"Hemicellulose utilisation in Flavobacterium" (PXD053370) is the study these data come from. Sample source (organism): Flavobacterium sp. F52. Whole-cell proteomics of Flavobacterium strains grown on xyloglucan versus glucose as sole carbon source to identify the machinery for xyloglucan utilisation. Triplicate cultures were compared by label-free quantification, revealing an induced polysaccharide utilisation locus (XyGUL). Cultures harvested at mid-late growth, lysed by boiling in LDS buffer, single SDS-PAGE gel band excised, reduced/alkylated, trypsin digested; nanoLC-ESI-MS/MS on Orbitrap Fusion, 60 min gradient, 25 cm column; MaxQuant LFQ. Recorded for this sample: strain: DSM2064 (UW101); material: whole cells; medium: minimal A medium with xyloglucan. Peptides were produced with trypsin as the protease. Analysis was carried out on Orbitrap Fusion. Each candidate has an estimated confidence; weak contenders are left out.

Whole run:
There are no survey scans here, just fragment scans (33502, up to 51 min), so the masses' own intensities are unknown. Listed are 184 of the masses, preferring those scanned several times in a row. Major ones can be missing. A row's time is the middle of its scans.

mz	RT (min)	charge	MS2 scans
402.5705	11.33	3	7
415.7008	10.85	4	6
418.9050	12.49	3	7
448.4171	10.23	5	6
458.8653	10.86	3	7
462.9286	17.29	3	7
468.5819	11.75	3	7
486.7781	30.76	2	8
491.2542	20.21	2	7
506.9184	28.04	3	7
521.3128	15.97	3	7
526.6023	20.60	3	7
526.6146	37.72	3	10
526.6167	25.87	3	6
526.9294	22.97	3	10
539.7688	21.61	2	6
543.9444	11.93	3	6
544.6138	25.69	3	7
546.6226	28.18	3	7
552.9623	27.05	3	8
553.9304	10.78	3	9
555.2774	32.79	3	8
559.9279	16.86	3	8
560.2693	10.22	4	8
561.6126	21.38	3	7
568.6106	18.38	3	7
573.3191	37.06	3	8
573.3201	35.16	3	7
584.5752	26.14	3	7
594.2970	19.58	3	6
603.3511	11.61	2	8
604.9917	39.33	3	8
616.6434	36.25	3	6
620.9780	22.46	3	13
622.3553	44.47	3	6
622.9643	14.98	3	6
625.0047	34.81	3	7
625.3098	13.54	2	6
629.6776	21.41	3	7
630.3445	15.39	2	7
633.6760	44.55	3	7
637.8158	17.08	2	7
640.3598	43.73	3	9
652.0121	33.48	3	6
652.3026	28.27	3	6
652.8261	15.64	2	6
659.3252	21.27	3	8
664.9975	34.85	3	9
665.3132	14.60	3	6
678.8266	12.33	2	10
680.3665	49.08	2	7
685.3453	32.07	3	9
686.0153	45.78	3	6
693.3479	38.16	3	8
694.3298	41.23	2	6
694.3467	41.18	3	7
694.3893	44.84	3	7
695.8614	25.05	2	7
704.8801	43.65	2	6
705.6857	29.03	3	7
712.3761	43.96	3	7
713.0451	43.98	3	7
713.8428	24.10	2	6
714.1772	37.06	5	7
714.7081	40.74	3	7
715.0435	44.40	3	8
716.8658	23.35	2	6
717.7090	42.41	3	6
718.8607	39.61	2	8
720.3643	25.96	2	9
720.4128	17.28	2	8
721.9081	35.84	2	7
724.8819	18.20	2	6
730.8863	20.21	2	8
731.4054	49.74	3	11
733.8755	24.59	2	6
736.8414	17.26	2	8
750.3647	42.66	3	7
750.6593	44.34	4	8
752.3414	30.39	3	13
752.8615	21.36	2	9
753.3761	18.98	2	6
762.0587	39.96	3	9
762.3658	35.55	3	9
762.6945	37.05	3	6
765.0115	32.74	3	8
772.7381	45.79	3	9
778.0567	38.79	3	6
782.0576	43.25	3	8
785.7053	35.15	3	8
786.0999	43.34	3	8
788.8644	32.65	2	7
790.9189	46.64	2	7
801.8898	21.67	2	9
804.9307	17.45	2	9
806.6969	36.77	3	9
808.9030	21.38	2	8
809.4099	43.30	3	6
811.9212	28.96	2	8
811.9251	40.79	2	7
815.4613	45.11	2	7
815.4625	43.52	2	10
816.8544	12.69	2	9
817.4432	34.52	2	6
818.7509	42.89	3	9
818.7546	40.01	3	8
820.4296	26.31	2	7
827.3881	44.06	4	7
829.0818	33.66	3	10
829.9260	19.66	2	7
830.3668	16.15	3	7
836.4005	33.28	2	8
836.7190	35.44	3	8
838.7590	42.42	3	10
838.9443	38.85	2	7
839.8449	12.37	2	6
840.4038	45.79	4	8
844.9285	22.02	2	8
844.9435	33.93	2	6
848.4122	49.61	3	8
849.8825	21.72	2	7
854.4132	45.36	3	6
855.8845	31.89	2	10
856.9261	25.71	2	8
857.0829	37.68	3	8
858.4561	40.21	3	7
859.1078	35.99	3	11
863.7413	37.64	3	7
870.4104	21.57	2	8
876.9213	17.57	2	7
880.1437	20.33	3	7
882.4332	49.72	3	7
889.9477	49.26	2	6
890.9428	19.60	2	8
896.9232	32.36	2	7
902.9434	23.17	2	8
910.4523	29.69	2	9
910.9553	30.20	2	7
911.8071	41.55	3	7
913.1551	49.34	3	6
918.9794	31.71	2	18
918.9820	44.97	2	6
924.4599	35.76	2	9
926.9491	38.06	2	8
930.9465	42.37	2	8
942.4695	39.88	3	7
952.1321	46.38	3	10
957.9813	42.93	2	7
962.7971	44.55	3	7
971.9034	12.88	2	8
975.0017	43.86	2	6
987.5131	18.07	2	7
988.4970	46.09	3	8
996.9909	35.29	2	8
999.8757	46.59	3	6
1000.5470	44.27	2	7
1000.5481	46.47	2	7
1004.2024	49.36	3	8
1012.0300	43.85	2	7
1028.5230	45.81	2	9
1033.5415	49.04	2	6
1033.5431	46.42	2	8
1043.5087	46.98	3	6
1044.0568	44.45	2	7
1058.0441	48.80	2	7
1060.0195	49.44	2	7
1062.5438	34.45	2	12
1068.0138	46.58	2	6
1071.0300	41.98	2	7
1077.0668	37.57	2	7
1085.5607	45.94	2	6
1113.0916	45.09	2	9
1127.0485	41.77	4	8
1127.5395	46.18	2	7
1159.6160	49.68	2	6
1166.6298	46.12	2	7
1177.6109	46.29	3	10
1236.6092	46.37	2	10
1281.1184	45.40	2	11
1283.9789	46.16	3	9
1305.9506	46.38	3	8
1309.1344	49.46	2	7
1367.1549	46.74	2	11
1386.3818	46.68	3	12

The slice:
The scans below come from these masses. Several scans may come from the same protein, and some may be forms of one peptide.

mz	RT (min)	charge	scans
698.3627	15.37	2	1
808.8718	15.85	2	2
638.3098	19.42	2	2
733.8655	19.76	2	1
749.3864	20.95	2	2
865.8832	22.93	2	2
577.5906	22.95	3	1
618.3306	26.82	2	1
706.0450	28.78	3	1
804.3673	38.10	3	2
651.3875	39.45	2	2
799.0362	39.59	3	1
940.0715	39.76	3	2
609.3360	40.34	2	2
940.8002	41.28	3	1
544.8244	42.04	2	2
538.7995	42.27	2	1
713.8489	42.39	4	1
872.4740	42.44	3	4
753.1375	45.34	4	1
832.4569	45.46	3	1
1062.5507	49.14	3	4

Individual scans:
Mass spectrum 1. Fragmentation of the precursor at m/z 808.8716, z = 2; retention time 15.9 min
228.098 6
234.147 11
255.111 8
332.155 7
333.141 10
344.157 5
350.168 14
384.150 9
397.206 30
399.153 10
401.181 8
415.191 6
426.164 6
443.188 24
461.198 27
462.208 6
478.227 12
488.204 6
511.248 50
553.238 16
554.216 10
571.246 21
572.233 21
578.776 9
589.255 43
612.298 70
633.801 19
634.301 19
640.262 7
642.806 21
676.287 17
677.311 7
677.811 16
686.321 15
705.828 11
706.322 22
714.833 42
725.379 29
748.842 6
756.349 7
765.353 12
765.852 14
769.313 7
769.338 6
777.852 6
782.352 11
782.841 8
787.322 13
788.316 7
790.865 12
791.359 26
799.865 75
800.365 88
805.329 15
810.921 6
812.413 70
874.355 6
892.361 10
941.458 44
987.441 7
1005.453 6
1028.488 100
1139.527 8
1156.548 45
Matches:
1. STGSQQSESLTNYSK (confidence 0.99)
Fragment matches:
  234.147 y2
  397.206 y3
  511.248 y4
  612.298 y5
  725.379 y6
  812.413 y7
  941.458 y8
  1028.488 y9
  1156.548 y10
  578.776 y10++
  642.806 y11++
  686.321 y12++
  714.833 y13++
  765.353 y14++
  333.141 b4
  461.198 b5
  589.255 b6
  676.287 b7
  805.329 b8
  892.361 b9
  1005.453 b10
  1139.527 y10-NH3
  633.801 y11-H2O++
  677.311 y12-H2O++
  677.811 y12-NH3++
  705.828 y13-H2O++
  706.322 y13-NH3++
  756.349 y14-H2O++
  228.098 b3-H2O
  443.188 b5-H2O
  571.246 b6-H2O
  572.233 b6-NH3
  787.322 b8-H2O
  874.355 b9-H2O
  987.441 b10-H2O
  799.865 prec-H2O++
  800.365 prec-NH3++
  344.157 SQQ internal
  634.301 y11-H2O++ iso1
  765.852 y14++ iso1

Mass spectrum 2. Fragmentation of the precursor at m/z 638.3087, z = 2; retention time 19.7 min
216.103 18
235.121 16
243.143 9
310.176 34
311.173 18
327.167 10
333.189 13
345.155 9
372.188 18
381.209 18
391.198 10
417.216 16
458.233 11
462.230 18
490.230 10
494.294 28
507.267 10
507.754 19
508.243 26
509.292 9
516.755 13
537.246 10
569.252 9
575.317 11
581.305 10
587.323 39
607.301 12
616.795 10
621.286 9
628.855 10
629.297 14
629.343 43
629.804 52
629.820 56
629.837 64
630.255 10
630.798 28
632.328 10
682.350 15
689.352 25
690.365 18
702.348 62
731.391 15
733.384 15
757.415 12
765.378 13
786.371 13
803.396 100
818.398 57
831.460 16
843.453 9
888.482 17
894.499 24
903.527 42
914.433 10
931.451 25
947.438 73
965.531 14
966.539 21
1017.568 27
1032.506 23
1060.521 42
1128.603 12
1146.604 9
Matches:
1. SQLEENLEASR (confidence 0.99)
Source protein: a variant or close relative of oxoglutarate dehydrogenase (succinyl-transferring) (NU08_0831, A0A444W2E9, Flavobacterium anhuiense)
Fragment matches:
  333.189 y3
  462.230 y4
  575.317 y5
  689.352 y6
  818.398 y7
  947.438 y8
  1060.521 y9
  458.233 b4
  311.173 b3-H2O
  569.252 b5-H2O
  629.297 prec-H2O++
  629.804 prec-NH3++
Looks chimeric with: KENPNVVLAYK, charge 2, m/z 637.86; its peaks: y2 310.176, b3 372.188, y3 381.209, y4 494.294, b6 682.350, b8 894.499, y8 903.527, y9 1017.568, b10 1128.603

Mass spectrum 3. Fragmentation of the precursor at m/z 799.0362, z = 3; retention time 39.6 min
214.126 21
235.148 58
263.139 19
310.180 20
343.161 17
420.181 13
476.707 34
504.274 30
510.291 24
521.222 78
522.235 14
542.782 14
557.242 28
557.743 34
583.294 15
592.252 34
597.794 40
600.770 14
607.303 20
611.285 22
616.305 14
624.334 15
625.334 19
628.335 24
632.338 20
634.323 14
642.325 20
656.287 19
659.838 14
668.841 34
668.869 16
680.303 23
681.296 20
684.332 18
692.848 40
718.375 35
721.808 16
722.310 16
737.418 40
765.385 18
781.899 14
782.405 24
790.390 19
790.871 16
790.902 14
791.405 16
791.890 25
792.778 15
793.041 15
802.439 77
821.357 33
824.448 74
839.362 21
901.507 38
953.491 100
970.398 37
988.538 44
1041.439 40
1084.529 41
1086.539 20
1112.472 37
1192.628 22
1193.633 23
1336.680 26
Matches:
1. KYAEEMSMAAAQMESLNSLYK (confidence 0.99)
Fragment matches:
  510.291 y4
  624.334 y5
  737.418 y6
  824.448 y7
  953.491 y8
  1084.529 y9
  839.362 b7
  420.181 b7++
  970.398 b8
  1041.439 b9
  521.222 b9++
  1112.472 b10
  656.287 b12++
  721.808 b13++
  607.303 y5-NH3
  597.794 y10-H2O++
  722.310 b13++ iso1
Looks chimeric with: YVGSGFSVGLQGSVNK, charge 2, m/z 799.91; its peaks: b2 263.139, y5 504.274, b6 611.285, y6 632.338, y8 802.439, y9 901.507, y10 988.538, y12 1192.628, y14 1336.680

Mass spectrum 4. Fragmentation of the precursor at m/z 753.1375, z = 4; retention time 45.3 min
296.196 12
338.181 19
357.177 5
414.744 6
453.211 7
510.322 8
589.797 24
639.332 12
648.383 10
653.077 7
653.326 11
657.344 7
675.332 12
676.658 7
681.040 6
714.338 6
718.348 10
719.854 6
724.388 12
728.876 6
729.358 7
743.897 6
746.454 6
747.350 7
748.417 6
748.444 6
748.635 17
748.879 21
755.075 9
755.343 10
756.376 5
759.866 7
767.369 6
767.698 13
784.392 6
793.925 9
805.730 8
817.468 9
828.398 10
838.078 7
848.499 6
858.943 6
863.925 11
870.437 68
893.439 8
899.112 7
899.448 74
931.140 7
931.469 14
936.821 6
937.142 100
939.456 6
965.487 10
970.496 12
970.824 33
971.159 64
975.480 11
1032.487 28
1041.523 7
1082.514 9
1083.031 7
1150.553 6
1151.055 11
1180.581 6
Matches:
1. VTLSPVLHVN[Deamidated]ADDAEAVVHAVSFALDYR (confidence 0.90)
Source protein: oxoglutarate dehydrogenase (succinyl-transferring) (NU08_0831, A0A444W2E9, Flavobacterium anhuiense)
Fragment matches:
  338.181 y2
  453.211 y3
  784.392 y6
  970.496 y8
  1041.523 y9
  589.797 y10++
  639.332 y11++
  724.388 y13++
  939.456 y17++
  1032.487 y19++
  1150.553 y21++
  767.369 y21+++
  838.078 y23+++
  870.437 y24+++
  899.448 y25+++
  937.142 y26+++
  970.824 y27+++
  296.196 b3-H2O
  748.635 prec-H2O++++
  748.879 prec-NH3++++
  767.698 y21+++ iso1
  971.159 y27+++ iso1
  1151.055 y21++ iso1

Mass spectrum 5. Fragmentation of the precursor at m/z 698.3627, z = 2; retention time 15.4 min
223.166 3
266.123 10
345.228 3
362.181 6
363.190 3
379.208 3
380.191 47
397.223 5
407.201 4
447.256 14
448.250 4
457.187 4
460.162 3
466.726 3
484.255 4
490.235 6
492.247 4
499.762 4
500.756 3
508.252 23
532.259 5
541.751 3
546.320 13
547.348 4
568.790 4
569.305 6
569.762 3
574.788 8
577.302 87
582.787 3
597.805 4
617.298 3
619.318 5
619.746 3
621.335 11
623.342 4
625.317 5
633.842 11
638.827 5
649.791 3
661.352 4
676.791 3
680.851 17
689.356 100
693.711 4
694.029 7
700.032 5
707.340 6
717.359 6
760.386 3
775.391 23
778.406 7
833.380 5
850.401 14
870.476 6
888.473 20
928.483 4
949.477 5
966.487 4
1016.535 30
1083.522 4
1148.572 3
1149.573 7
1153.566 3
Matches:
1. ELHQLNDVQATK (confidence 0.99)
Fragment matches:
  447.256 y4
  546.320 y5
  661.352 y6
  775.391 y7
  888.473 y8
  1016.535 y9
  577.302 y10++
  633.842 y11++
  380.191 b3
  508.252 b4
  621.335 b5
  850.401 b7
  949.477 b8
  1148.572 b10
  574.788 b10++
  625.317 b11++
  870.476 y8-H2O
  499.762 y9-H2O++
  568.790 y10-NH3++
  362.181 b3-H2O
  490.235 b4-H2O
  717.359 b6-H2O
  833.380 b7-NH3
  466.726 b8-NH3++
  689.356 prec-H2O++
  266.123 HQ internal
  379.208 LHQ internal

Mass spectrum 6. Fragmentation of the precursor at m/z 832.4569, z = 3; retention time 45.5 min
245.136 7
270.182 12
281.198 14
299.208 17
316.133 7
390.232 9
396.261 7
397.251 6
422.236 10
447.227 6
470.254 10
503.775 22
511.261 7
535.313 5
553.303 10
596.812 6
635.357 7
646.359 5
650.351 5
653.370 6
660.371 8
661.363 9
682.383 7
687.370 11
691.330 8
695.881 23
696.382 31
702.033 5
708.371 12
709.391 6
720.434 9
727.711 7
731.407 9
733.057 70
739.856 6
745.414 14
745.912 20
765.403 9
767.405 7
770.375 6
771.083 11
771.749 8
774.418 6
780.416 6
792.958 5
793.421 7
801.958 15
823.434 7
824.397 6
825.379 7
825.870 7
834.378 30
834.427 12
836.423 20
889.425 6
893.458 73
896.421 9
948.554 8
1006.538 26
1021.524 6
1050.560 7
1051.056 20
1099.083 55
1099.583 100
Matches:
1. GKLPPQVIDLEEAVLGAMMIDKK (confidence 0.50)
2. GKLPPQVLDLEEAVLGAMMIDKK (confidence 0.50)
The I/L forms fit the peaks equally well.
Source protein: Replicative DNA helicase (NU08_3304, A0A444VVP9, Flavobacterium anhuiense)
Fragment matches, assuming the first:
  390.232 y3
  765.403 y6
  836.423 y7
  893.458 y8
  447.227 y8++
  1006.538 y9
  503.775 y9++
  553.303 y10++
  774.418 y14++
  1050.560 y19++
  1099.083 y20++
  733.057 y20+++
  299.208 b3
  396.261 b4
  720.434 b7
  948.554 b9
  660.371 b12++
  695.881 b13++
  745.414 b14++
  801.958 b15++
  281.198 b3-H2O
  687.370 b13-NH3++
  792.958 b15-H2O++
  270.182 VLG internal
  650.351 PPQVID internal
  696.382 b13++ iso1
  745.912 b14++ iso1
  1099.583 y20++ iso1

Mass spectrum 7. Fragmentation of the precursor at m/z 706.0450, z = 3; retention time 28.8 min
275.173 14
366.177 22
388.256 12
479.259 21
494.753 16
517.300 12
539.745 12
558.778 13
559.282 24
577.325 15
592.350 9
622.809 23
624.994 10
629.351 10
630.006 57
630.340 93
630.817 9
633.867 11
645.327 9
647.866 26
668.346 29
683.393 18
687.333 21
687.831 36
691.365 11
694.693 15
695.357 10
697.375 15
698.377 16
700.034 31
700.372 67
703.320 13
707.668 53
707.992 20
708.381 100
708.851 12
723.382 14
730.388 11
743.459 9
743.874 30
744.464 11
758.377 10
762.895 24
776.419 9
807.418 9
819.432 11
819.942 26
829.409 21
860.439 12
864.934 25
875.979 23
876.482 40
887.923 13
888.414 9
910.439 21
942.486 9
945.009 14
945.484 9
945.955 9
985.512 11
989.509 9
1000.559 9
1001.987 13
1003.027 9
Matches:
1. IDHLIMHQQQELIEIQK (confidence 0.99)
Source protein: Putative membrane protein (NU08_3958, A0A444VU67, Flavobacterium anhuiense)
Fragment matches:
  275.173 y2
  388.256 y3
  517.300 y4
  743.459 y6
  1000.559 y8
  697.375 y11++
  762.895 y12++
  819.432 y13++
  875.979 y14++
  630.006 y15+++
  668.346 y16+++
  366.177 b3
  479.259 b4
  592.350 b5
  723.382 b6
  860.439 b7
  494.753 b8++
  558.778 b9++
  622.809 b10++
  687.333 b11++
  743.874 b12++
  864.934 b14++
  985.512 b16++
  700.034 prec-H2O+++
  700.372 prec-NH3+++
  630.340 y15+++ iso1
  876.482 y14++ iso1

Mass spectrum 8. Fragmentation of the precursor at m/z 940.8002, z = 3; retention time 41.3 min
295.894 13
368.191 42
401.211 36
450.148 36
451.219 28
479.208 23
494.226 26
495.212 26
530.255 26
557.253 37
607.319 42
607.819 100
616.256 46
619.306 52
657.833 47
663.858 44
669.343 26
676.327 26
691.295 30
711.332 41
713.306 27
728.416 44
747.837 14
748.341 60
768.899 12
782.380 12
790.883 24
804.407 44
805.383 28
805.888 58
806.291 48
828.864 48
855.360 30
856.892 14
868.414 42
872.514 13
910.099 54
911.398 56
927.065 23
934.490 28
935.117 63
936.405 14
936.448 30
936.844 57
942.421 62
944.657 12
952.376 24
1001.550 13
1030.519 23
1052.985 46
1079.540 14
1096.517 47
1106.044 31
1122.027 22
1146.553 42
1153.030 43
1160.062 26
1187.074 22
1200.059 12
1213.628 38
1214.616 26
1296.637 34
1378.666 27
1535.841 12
Matches:
1. LDSYGVETSHYEIIPDELEIIQEK (confidence 0.90)
Fragment matches:
  872.514 y7
  1001.550 y8
  1213.628 y10
  607.319 y10++
  663.858 y11++
  1296.637 y22++
  479.208 b4
  691.295 b12++
  747.837 b13++
  451.219 a4
  935.117 prec-NH3+++

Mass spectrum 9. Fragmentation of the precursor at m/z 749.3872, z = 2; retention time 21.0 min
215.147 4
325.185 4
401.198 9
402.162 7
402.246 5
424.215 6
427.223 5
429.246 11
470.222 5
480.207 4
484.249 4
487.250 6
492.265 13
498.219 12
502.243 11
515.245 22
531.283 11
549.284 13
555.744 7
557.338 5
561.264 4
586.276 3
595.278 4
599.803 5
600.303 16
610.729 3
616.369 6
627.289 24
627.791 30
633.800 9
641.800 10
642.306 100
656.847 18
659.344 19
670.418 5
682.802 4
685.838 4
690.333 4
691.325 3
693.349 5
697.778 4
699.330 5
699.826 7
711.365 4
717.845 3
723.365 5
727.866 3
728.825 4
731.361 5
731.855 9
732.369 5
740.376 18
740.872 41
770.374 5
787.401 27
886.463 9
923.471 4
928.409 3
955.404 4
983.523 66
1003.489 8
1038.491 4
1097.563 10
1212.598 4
Matches:
1. LTADNPVQQENLR (confidence 0.99)
Fragment matches:
  402.246 y3
  531.283 y4
  659.344 y5
  787.401 y6
  886.463 y7
  983.523 y8
  492.265 y8++
  1097.563 y9
  549.284 y9++
  1212.598 y10
  401.198 b4
  515.245 b5
  711.365 b7
  770.374 y6-NH3
  633.800 y11-NH3++
  498.219 b5-NH3
  595.278 b6-NH3
  693.349 b7-H2O
  487.250 a5
  740.376 prec-H2O++
  740.872 prec-NH3++
  325.185 PVQ internal
  402.162 TADN internal

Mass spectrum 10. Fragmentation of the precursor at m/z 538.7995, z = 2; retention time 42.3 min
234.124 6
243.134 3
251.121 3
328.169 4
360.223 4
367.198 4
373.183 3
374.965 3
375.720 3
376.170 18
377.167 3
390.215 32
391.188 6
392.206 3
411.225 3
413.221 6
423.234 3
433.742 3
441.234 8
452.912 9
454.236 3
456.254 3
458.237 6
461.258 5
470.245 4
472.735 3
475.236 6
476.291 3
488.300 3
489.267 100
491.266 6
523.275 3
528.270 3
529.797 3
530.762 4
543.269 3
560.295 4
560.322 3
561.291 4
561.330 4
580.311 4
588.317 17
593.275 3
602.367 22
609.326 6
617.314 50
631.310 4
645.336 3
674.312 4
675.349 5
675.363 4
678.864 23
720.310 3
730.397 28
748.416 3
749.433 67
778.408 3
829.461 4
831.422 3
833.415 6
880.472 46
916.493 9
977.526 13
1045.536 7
Matches:
1. VPMFLVWGK (confidence 0.99)
Fragment matches:
  390.215 y3
  602.367 y5
  749.433 y6
  880.472 y7
  977.526 y8
  489.267 y8++
  328.169 b3
  475.236 b4
  588.317 b5
  373.183 y3-NH3
  560.322 a5
  529.797 prec-H2O++
  376.170 PMF internal
  491.266 MFLV internal

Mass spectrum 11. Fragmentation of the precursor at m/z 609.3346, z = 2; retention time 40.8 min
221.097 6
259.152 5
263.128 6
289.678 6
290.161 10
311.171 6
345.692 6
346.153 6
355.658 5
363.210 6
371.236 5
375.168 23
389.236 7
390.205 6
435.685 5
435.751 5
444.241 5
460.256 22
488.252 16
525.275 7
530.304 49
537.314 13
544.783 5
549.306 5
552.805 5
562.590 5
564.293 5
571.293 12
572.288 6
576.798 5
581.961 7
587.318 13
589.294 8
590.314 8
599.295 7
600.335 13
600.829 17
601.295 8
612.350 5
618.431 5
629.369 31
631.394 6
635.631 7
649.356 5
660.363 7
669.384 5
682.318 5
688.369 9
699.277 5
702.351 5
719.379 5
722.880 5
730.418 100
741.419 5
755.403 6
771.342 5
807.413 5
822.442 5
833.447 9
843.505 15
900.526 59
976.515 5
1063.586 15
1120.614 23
Matches:
1. KDMITLLNNR (confidence 0.90)
Fragment matches:
  629.369 y5
  730.418 y6
  843.505 y7
  375.168 b3
  488.252 b4
  589.294 b5
  571.293 b5-H2O
  460.256 a4
  600.335 prec-H2O++

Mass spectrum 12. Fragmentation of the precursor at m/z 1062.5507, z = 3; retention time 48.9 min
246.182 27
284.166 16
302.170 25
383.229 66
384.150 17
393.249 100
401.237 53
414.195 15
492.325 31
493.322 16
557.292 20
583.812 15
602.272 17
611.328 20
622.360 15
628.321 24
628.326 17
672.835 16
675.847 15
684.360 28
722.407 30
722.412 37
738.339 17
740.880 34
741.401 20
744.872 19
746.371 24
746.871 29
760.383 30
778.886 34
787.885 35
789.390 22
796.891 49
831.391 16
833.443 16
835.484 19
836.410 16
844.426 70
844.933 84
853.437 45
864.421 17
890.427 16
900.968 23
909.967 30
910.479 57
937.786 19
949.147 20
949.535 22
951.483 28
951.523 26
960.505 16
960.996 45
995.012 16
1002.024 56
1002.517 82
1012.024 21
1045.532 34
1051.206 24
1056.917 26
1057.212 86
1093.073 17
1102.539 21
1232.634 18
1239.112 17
Matches:
1. SITVSSANEIVENFTLITTSENLTEVFVK (confidence 0.90)
Fragment matches:
  246.182 y2
  393.249 y3
  492.325 y4
  722.407 y6
  835.484 y7
  949.535 y8
  684.360 y12++
  302.170 b3
  401.237 b4
  760.383 b8
  1002.517 b10
  675.847 y12-NH3++
  284.166 b3-H2O
  383.229 b4-H2O
  557.292 b6-H2O
  628.326 b7-H2O

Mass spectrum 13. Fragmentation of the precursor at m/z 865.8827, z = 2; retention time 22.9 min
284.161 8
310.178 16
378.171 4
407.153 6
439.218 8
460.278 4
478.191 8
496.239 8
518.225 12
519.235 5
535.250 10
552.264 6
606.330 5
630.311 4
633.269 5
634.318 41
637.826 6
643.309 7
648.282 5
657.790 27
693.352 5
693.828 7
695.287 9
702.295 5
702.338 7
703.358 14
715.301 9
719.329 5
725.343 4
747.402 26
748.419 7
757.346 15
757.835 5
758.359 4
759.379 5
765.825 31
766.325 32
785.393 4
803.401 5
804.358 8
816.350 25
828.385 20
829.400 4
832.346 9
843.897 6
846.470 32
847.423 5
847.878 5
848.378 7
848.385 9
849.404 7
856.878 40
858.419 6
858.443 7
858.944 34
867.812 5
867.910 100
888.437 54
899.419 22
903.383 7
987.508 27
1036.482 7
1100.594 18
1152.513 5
Matches:
1. VTTDYDHAANFGEYK (confidence 0.99)
Fragment matches:
  310.178 y2
  439.218 y3
  496.239 y4
  643.309 y5
  757.346 y6
  828.385 y7
  899.419 y8
  1036.482 y9
  657.790 y11++
  715.301 y12++
  765.825 y13++
  816.350 y14++
  695.287 b6
  832.346 b7
  903.383 b8
  284.161 b3-H2O
  702.295 b13-H2O++
  856.878 prec-H2O++
  766.325 y13++ iso1

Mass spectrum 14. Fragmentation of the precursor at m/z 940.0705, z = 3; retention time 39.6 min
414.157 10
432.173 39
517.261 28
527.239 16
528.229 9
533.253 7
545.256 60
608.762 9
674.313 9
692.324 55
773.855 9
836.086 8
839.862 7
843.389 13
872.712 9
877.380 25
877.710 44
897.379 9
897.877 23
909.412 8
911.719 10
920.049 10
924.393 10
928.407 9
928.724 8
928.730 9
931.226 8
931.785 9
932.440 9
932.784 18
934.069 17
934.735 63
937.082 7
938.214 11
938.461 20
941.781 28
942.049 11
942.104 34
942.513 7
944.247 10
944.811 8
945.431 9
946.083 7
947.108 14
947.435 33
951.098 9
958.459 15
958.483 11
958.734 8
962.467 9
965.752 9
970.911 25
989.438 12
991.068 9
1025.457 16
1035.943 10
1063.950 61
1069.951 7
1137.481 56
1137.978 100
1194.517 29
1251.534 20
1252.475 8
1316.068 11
Matches:
1. STQDIFGEFDGKDYDQEYFDGDVK (confidence 0.90)
Source protein: oxoglutarate dehydrogenase (succinyl-transferring) (NU08_0831, A0A444W2E9, Flavobacterium anhuiense)
Fragment matches:
  533.253 y5
  843.389 y7
  839.862 y14++
  897.379 y15++
  970.911 y16++
  1063.950 y18++
  1137.481 y19++
  1251.534 y21++
  877.380 y22+++
  432.173 b4
  545.256 b5
  692.324 b6
  1025.457 b9
  1069.951 b18++
  528.229 b5-NH3
  674.313 b6-H2O
  517.261 a5
  934.069 prec-H2O+++
  877.710 y22+++ iso1
  1137.978 y19++ iso1

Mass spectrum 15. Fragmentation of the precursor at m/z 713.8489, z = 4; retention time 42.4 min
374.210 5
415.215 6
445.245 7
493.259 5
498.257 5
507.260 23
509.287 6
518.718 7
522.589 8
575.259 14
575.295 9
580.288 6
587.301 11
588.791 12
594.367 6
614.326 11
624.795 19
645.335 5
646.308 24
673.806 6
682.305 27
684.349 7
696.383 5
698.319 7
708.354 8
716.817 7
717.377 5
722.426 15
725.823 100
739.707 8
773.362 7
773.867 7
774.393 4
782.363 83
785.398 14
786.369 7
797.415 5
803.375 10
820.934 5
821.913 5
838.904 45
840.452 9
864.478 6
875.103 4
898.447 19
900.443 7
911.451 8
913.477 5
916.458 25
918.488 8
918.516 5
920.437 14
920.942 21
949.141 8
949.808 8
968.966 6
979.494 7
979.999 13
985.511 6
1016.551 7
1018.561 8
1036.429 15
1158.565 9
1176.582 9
Matches:
1. ETVTKEDLPYIISDVLDSHTYEER (confidence 0.90)
Fragment matches:
  1036.429 y8
  518.718 y8++
  575.259 y9++
  624.795 y10++
  682.305 y11++
  725.823 y12++
  782.363 y13++
  838.904 y14++
  920.437 y15++
  968.966 y16++
  646.308 y16+++
  803.375 b7
  916.458 b8
  507.260 b9++
  1176.582 b10
  588.791 b10++
  645.335 b11++
  716.817 y12-H2O++
  773.362 y13-H2O++
  898.447 b8-H2O
  498.257 b9-H2O++
  1158.565 b10-H2O
  415.215 ISDV internal
  773.867 y13-H2O++ iso1
  920.942 y15++ iso1

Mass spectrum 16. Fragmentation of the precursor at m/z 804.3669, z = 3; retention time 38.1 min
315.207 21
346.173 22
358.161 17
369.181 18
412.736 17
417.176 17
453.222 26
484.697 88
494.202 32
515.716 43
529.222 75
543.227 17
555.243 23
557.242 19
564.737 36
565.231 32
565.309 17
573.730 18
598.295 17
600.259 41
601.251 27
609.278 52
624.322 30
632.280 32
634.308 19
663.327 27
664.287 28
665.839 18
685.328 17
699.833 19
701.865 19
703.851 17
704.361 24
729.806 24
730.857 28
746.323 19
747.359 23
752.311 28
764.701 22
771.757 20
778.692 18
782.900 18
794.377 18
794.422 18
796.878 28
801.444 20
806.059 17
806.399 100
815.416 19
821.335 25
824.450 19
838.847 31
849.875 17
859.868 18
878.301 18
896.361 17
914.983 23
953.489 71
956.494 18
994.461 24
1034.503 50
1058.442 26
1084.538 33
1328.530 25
Against scan 3, the neutral mass is about 15.99 Da heavier. Shared peaks include that scan's y7, y8 and y9. Moved by the same mass, divided by the ion's charge: that scan's b9++ to 529.222, b12++ to 664.287, b13++ to 729.806.
Matches:
1. KYAEEMSM[Oxidation]AAAQMESLNSLYK (confidence 0.55)
2. KYAEEM[Oxidation]SMAAAQMESLNSLYK (confidence 0.35)
These differ only in where the modification sits.
Fragment matches, assuming the first:
  824.450 y7
  412.736 y7++
  953.489 y8
  1084.538 y9
  529.222 b9++
  564.737 b10++
  600.259 b11++
  664.287 b12++
  729.806 b13++
  598.295 y10-NH3++
  704.361 y13-H2O++
  346.173 b3-NH3
  484.697 b8-H2O++

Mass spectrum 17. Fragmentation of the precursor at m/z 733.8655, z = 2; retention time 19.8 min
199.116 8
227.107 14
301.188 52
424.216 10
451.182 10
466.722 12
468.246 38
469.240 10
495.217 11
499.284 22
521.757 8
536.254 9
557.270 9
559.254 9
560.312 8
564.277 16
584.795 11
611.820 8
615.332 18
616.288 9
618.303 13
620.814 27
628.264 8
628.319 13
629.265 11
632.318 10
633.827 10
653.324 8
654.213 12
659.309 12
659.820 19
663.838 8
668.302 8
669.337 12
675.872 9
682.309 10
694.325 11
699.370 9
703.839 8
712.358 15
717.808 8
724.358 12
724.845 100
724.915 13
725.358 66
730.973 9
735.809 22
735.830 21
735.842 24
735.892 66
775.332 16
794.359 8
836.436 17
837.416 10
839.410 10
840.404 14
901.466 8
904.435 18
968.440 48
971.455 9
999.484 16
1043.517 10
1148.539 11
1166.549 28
Matches:
1. [Delta:H(2)C(2)]-EALQYHAEPTPGK (confidence 0.80)
Fragment matches:
  301.188 y3
  499.284 y5
  628.319 y6
  699.370 y7
  836.436 y8
  999.484 y9
  564.277 y10++
  620.814 y11++
  227.107 b2
  468.246 b4
  839.410 b7
  968.440 b8
  1166.549 b10
  611.820 y11-H2O++
  1148.539 b10-H2O
  725.358 prec-NH3++

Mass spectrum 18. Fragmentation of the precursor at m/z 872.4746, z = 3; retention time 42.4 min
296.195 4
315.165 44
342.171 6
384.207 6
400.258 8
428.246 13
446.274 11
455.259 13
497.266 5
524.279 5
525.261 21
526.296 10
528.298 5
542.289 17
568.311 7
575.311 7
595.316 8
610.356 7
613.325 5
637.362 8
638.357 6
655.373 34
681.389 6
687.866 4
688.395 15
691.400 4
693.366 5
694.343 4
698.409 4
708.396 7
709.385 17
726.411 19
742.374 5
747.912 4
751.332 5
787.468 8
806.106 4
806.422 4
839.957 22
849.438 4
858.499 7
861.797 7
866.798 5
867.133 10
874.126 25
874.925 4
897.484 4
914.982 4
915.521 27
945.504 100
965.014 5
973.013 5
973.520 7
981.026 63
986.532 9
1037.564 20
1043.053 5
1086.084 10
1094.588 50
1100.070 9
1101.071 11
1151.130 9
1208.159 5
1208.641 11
Matches:
1. SININLAPNPSHLETVGAVIEGITR (confidence 0.99)
Source protein: oxoglutarate dehydrogenase (succinyl-transferring) (NU08_0831, A0A444W2E9, Flavobacterium anhuiense)
Fragment matches:
  446.274 y4
  575.311 y5
  688.395 y6
  787.468 y7
  858.499 y8
  915.521 y9
  747.912 y14++
  839.957 y16++
  945.504 y18++
  981.026 y19++
  1037.564 y20++
  1094.588 y21++
  1151.130 y22++
  1208.159 y23++
  315.165 b3
  428.246 b4
  542.289 b5
  655.373 b6
  726.411 b7
  914.982 b18++
  1086.084 y21-NH3++
  524.279 b5-H2O
  525.261 b5-NH3
  637.362 b6-H2O
  638.357 b6-NH3
  708.396 b7-H2O
  709.385 b7-NH3
  742.374 b14-NH3++
  866.798 prec-NH3+++
  455.259 ININ internal
  867.133 prec-NH3+++ iso1

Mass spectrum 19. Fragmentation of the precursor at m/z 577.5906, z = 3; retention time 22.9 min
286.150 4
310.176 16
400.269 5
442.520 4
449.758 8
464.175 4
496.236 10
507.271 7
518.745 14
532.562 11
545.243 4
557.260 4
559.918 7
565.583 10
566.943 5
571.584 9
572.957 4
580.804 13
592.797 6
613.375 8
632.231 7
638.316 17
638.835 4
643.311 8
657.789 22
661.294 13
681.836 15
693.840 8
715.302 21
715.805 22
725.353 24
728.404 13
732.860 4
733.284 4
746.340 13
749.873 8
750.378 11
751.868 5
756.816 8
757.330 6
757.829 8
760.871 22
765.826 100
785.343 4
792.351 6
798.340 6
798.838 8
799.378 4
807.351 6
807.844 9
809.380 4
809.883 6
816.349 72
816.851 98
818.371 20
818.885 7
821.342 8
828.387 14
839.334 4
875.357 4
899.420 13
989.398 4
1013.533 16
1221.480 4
Same neutral mass as scan 13, at another charge and at about the same time. Shared peaks include scan 13's y4, y5, y7, y8, y11++, y12++, y13++ and y14++.
Matches:
1. VTTDYDHAANFGEYK (confidence 0.99)
Fragment matches:
  310.176 y2
  496.236 y4
  643.311 y5
  828.387 y7
  899.420 y8
  518.745 y9++
  657.789 y11++
  715.302 y12++
  765.826 y13++
  816.349 y14++
  756.816 y13-H2O++
  807.351 y14-H2O++
  807.844 y14-NH3++
  571.584 prec-H2O+++
  715.805 y12++ iso1
  816.851 y14++ iso1

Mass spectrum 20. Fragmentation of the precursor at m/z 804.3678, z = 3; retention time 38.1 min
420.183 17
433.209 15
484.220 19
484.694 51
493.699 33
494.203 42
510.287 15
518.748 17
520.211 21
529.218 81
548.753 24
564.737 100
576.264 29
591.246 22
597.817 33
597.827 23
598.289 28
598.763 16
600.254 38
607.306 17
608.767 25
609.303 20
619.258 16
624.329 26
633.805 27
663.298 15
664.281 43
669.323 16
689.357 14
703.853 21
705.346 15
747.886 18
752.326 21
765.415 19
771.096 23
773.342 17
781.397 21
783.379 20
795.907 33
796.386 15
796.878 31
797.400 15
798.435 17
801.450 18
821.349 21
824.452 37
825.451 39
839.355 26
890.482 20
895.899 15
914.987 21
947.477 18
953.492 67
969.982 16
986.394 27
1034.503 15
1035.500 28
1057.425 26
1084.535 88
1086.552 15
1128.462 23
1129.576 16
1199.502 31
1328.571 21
Relative to scan 3, this peptide measures about 15.99 Da heavier. The peaks in common include that scan's b7, b7++, y4, y5, y7, y8 and y9. Shifted by that mass, divided by the ion's charge: scan 3's b8 to 986.394, b9 to 1057.425, b9++ to 529.218, b10 to 1128.462, b12++ to 664.281.
Matches:
1. KYAEEMSM[Oxidation]AAAQMESLNSLYK (confidence 0.99)
Fragment matches:
  510.287 y4
  624.329 y5
  824.452 y7
  953.492 y8
  1084.535 y9
  895.899 y16++
  752.326 b6
  839.355 b7
  420.183 b7++
  986.394 b8
  493.699 b8++
  1057.425 b9
  529.218 b9++
  1128.462 b10
  564.737 b10++
  1199.502 b11
  600.254 b11++
  664.281 b12++
  607.306 y5-NH3
  598.289 y10-NH3++
  633.805 y11-NH3++
  669.323 y12-NH3++
  821.349 b7-H2O
  484.694 b8-H2O++
  520.211 b9-H2O++
  591.246 b11-H2O++
  825.451 y7 iso1

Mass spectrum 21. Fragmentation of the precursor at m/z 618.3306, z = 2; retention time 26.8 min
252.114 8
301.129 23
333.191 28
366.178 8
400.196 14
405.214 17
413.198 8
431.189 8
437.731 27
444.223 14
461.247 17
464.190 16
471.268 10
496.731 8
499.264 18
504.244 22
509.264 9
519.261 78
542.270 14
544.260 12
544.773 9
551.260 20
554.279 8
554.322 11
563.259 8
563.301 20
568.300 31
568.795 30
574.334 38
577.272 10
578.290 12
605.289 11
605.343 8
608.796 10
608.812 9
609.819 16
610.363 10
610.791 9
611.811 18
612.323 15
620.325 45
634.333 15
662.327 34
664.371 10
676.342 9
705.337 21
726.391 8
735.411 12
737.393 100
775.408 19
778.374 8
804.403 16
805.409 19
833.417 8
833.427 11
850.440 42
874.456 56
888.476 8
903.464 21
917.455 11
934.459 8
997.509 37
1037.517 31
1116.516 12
Matches:
1. VVYHYIQWK (confidence 0.99)
Source protein: Bacillithiol biosynthesis deacetylase BshB1 (SAMN02927916_2722, A0ABY0LTK0, Flavobacterium anhuiense)
Fragment matches:
  333.191 y2
  461.247 y3
  574.334 y4
  737.393 y5
  874.456 y6
  437.731 y6++
  1037.517 y7
  519.261 y7++
  568.795 y8++
  499.264 b4
  662.327 b5
  775.408 b6
  903.464 b7
  444.223 y3-NH3
  471.268 a4
  634.333 a5
  609.819 prec-NH3++
  301.129 YH internal
  400.196 VYH internal
  405.214 YIQ internal
  464.190 YHY internal
  542.270 HYIQ internal
  563.259 VYHY internal
  577.272 YHYI internal

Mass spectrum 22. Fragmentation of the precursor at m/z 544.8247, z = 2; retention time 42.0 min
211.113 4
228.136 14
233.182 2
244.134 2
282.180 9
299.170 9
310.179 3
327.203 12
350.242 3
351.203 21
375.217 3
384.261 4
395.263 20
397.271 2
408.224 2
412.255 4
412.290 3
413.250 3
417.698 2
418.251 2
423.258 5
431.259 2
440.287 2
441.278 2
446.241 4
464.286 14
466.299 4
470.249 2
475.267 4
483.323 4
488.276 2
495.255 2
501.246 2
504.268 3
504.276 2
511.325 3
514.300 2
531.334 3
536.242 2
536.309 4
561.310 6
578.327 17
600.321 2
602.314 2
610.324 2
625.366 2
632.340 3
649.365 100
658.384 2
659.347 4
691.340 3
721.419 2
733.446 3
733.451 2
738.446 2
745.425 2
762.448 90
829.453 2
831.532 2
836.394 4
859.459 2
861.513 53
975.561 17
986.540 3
Matches:
1. LNVLANIFGK (confidence 0.99)
Source protein: oxoglutarate dehydrogenase (succinyl-transferring) (NU08_0831, A0A444W2E9, Flavobacterium anhuiense)
Fragment matches:
  351.203 y3
  464.286 y4
  578.327 y5
  649.365 y6
  762.448 y7
  861.513 y8
  431.259 y8++
  975.561 y9
  488.276 y9++
  228.136 b2
  327.203 b3
  440.287 b4
  511.325 b5
  625.366 b6
  738.446 b7
  561.310 y5-NH3
  632.340 y6-NH3
  745.425 y7-NH3
  310.179 b3-NH3
  423.258 b4-NH3
  721.419 b7-NH3
  412.290 a4
  536.309 prec-NH3++
  299.170 LAN internal
  412.255 LANI internal
  446.241 ANIF internal

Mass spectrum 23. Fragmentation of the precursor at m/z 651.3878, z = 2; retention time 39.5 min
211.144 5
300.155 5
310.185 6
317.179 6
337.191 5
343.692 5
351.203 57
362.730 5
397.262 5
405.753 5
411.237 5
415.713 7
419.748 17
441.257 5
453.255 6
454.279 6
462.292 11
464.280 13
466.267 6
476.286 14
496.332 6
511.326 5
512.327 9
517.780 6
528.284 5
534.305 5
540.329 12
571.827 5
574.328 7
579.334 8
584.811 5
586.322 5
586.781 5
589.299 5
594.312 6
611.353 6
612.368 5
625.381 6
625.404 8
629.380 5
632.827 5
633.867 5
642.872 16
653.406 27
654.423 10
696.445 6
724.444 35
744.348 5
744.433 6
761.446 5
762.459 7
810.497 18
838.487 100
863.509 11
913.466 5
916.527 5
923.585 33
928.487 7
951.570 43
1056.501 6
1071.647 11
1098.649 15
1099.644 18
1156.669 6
Against scan 22, the neutral mass is about 213.13 Da heavier. The peaks in common include scan 22's y3, y4 and y7. Moved by the same mass: that scan's b2 to 441.257 (b4 here), b3 to 540.329 (b5 here), b4 to 653.406 (b6 here), b5 to 724.444 (b7 here), b6 to 838.487 (b8 here).
Matches:
1. GRLNVLANIFGK (confidence 0.99)
Source protein: oxoglutarate dehydrogenase (succinyl-transferring) (NU08_0831, A0A444W2E9, Flavobacterium anhuiense)
Fragment matches:
  351.203 y3
  464.280 y4
  762.459 y7
  441.257 b4
  540.329 b5
  653.406 b6
  724.444 b7
  362.730 b7++
  838.487 b8
  419.748 b8++
  951.570 b9
  476.286 b9++
  1098.649 b10
  310.185 b3-NH3
  411.237 b8-NH3++
  512.327 a5
  810.497 a8
  642.872 prec-NH3++
  1099.644 b10 iso1

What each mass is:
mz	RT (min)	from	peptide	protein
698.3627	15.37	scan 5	ELHQLNDVQATK	-
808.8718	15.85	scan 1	STGSQQSESLTNYSK	-
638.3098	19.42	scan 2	SQLEENLEASR	a variant or close relative of oxoglutarate dehydrogenase (succinyl-transferring) (A0A444W2E9)
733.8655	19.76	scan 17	[Delta:H(2)C(2)]-EALQYHAEPTPGK (uncertain)	-
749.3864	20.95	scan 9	LTADNPVQQENLR	-
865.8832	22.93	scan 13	VTTDYDHAANFGEYK	-
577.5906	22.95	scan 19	VTTDYDHAANFGEYK	-
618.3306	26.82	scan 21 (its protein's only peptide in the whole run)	VVYHYIQWK	Bacillithiol biosynthesis deacetylase BshB1 (A0ABY0LTK0) (rests on one peptide)
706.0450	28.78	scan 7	IDHLIMHQQQELIEIQK	Putative membrane protein (A0A444VU67)
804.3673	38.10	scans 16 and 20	KYAEEMSM[Oxidation]AAAQMESLNSLYK	-
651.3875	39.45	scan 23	GRLNVLANIFGK	oxoglutarate dehydrogenase (succinyl-transferring) (A0A444W2E9)
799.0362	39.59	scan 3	KYAEEMSMAAAQMESLNSLYK	-
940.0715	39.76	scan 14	STQDIFGEFDGKDYDQEYFDGDVK	oxoglutarate dehydrogenase (succinyl-transferring) (A0A444W2E9)
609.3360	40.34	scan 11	KDMITLLNNR	-
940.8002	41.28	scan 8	LDSYGVETSHYEIIPDELEIIQEK	-
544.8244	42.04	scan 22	LNVLANIFGK	oxoglutarate dehydrogenase (succinyl-transferring) (A0A444W2E9)
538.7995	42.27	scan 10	VPMFLVWGK	-
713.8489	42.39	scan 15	ETVTKEDLPYIISDVLDSHTYEER	-
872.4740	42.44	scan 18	SININLAPNPSHLETVGAVIEGITR	oxoglutarate dehydrogenase (succinyl-transferring) (A0A444W2E9)
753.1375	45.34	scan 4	VTLSPVLHVN[Deamidated]ADDAEAVVHAVSFALDYR	oxoglutarate dehydrogenase (succinyl-transferring) (A0A444W2E9)
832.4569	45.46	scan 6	GKLPPQVIDLEEAVLGAMMIDKK (I or L uncertain)	Replicative DNA helicase (A0A444VVP9)
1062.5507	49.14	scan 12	SITVSSANEIVENFTLITTSENLTEVFVK	-

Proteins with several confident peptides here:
- Scans 2, 4, 14, 18, 22 and 23: 6 peptides of oxoglutarate dehydrogenase (succinyl-transferring) (NU08_0831, A0A444W2E9, Flavobacterium anhuiense) or of its close relatives.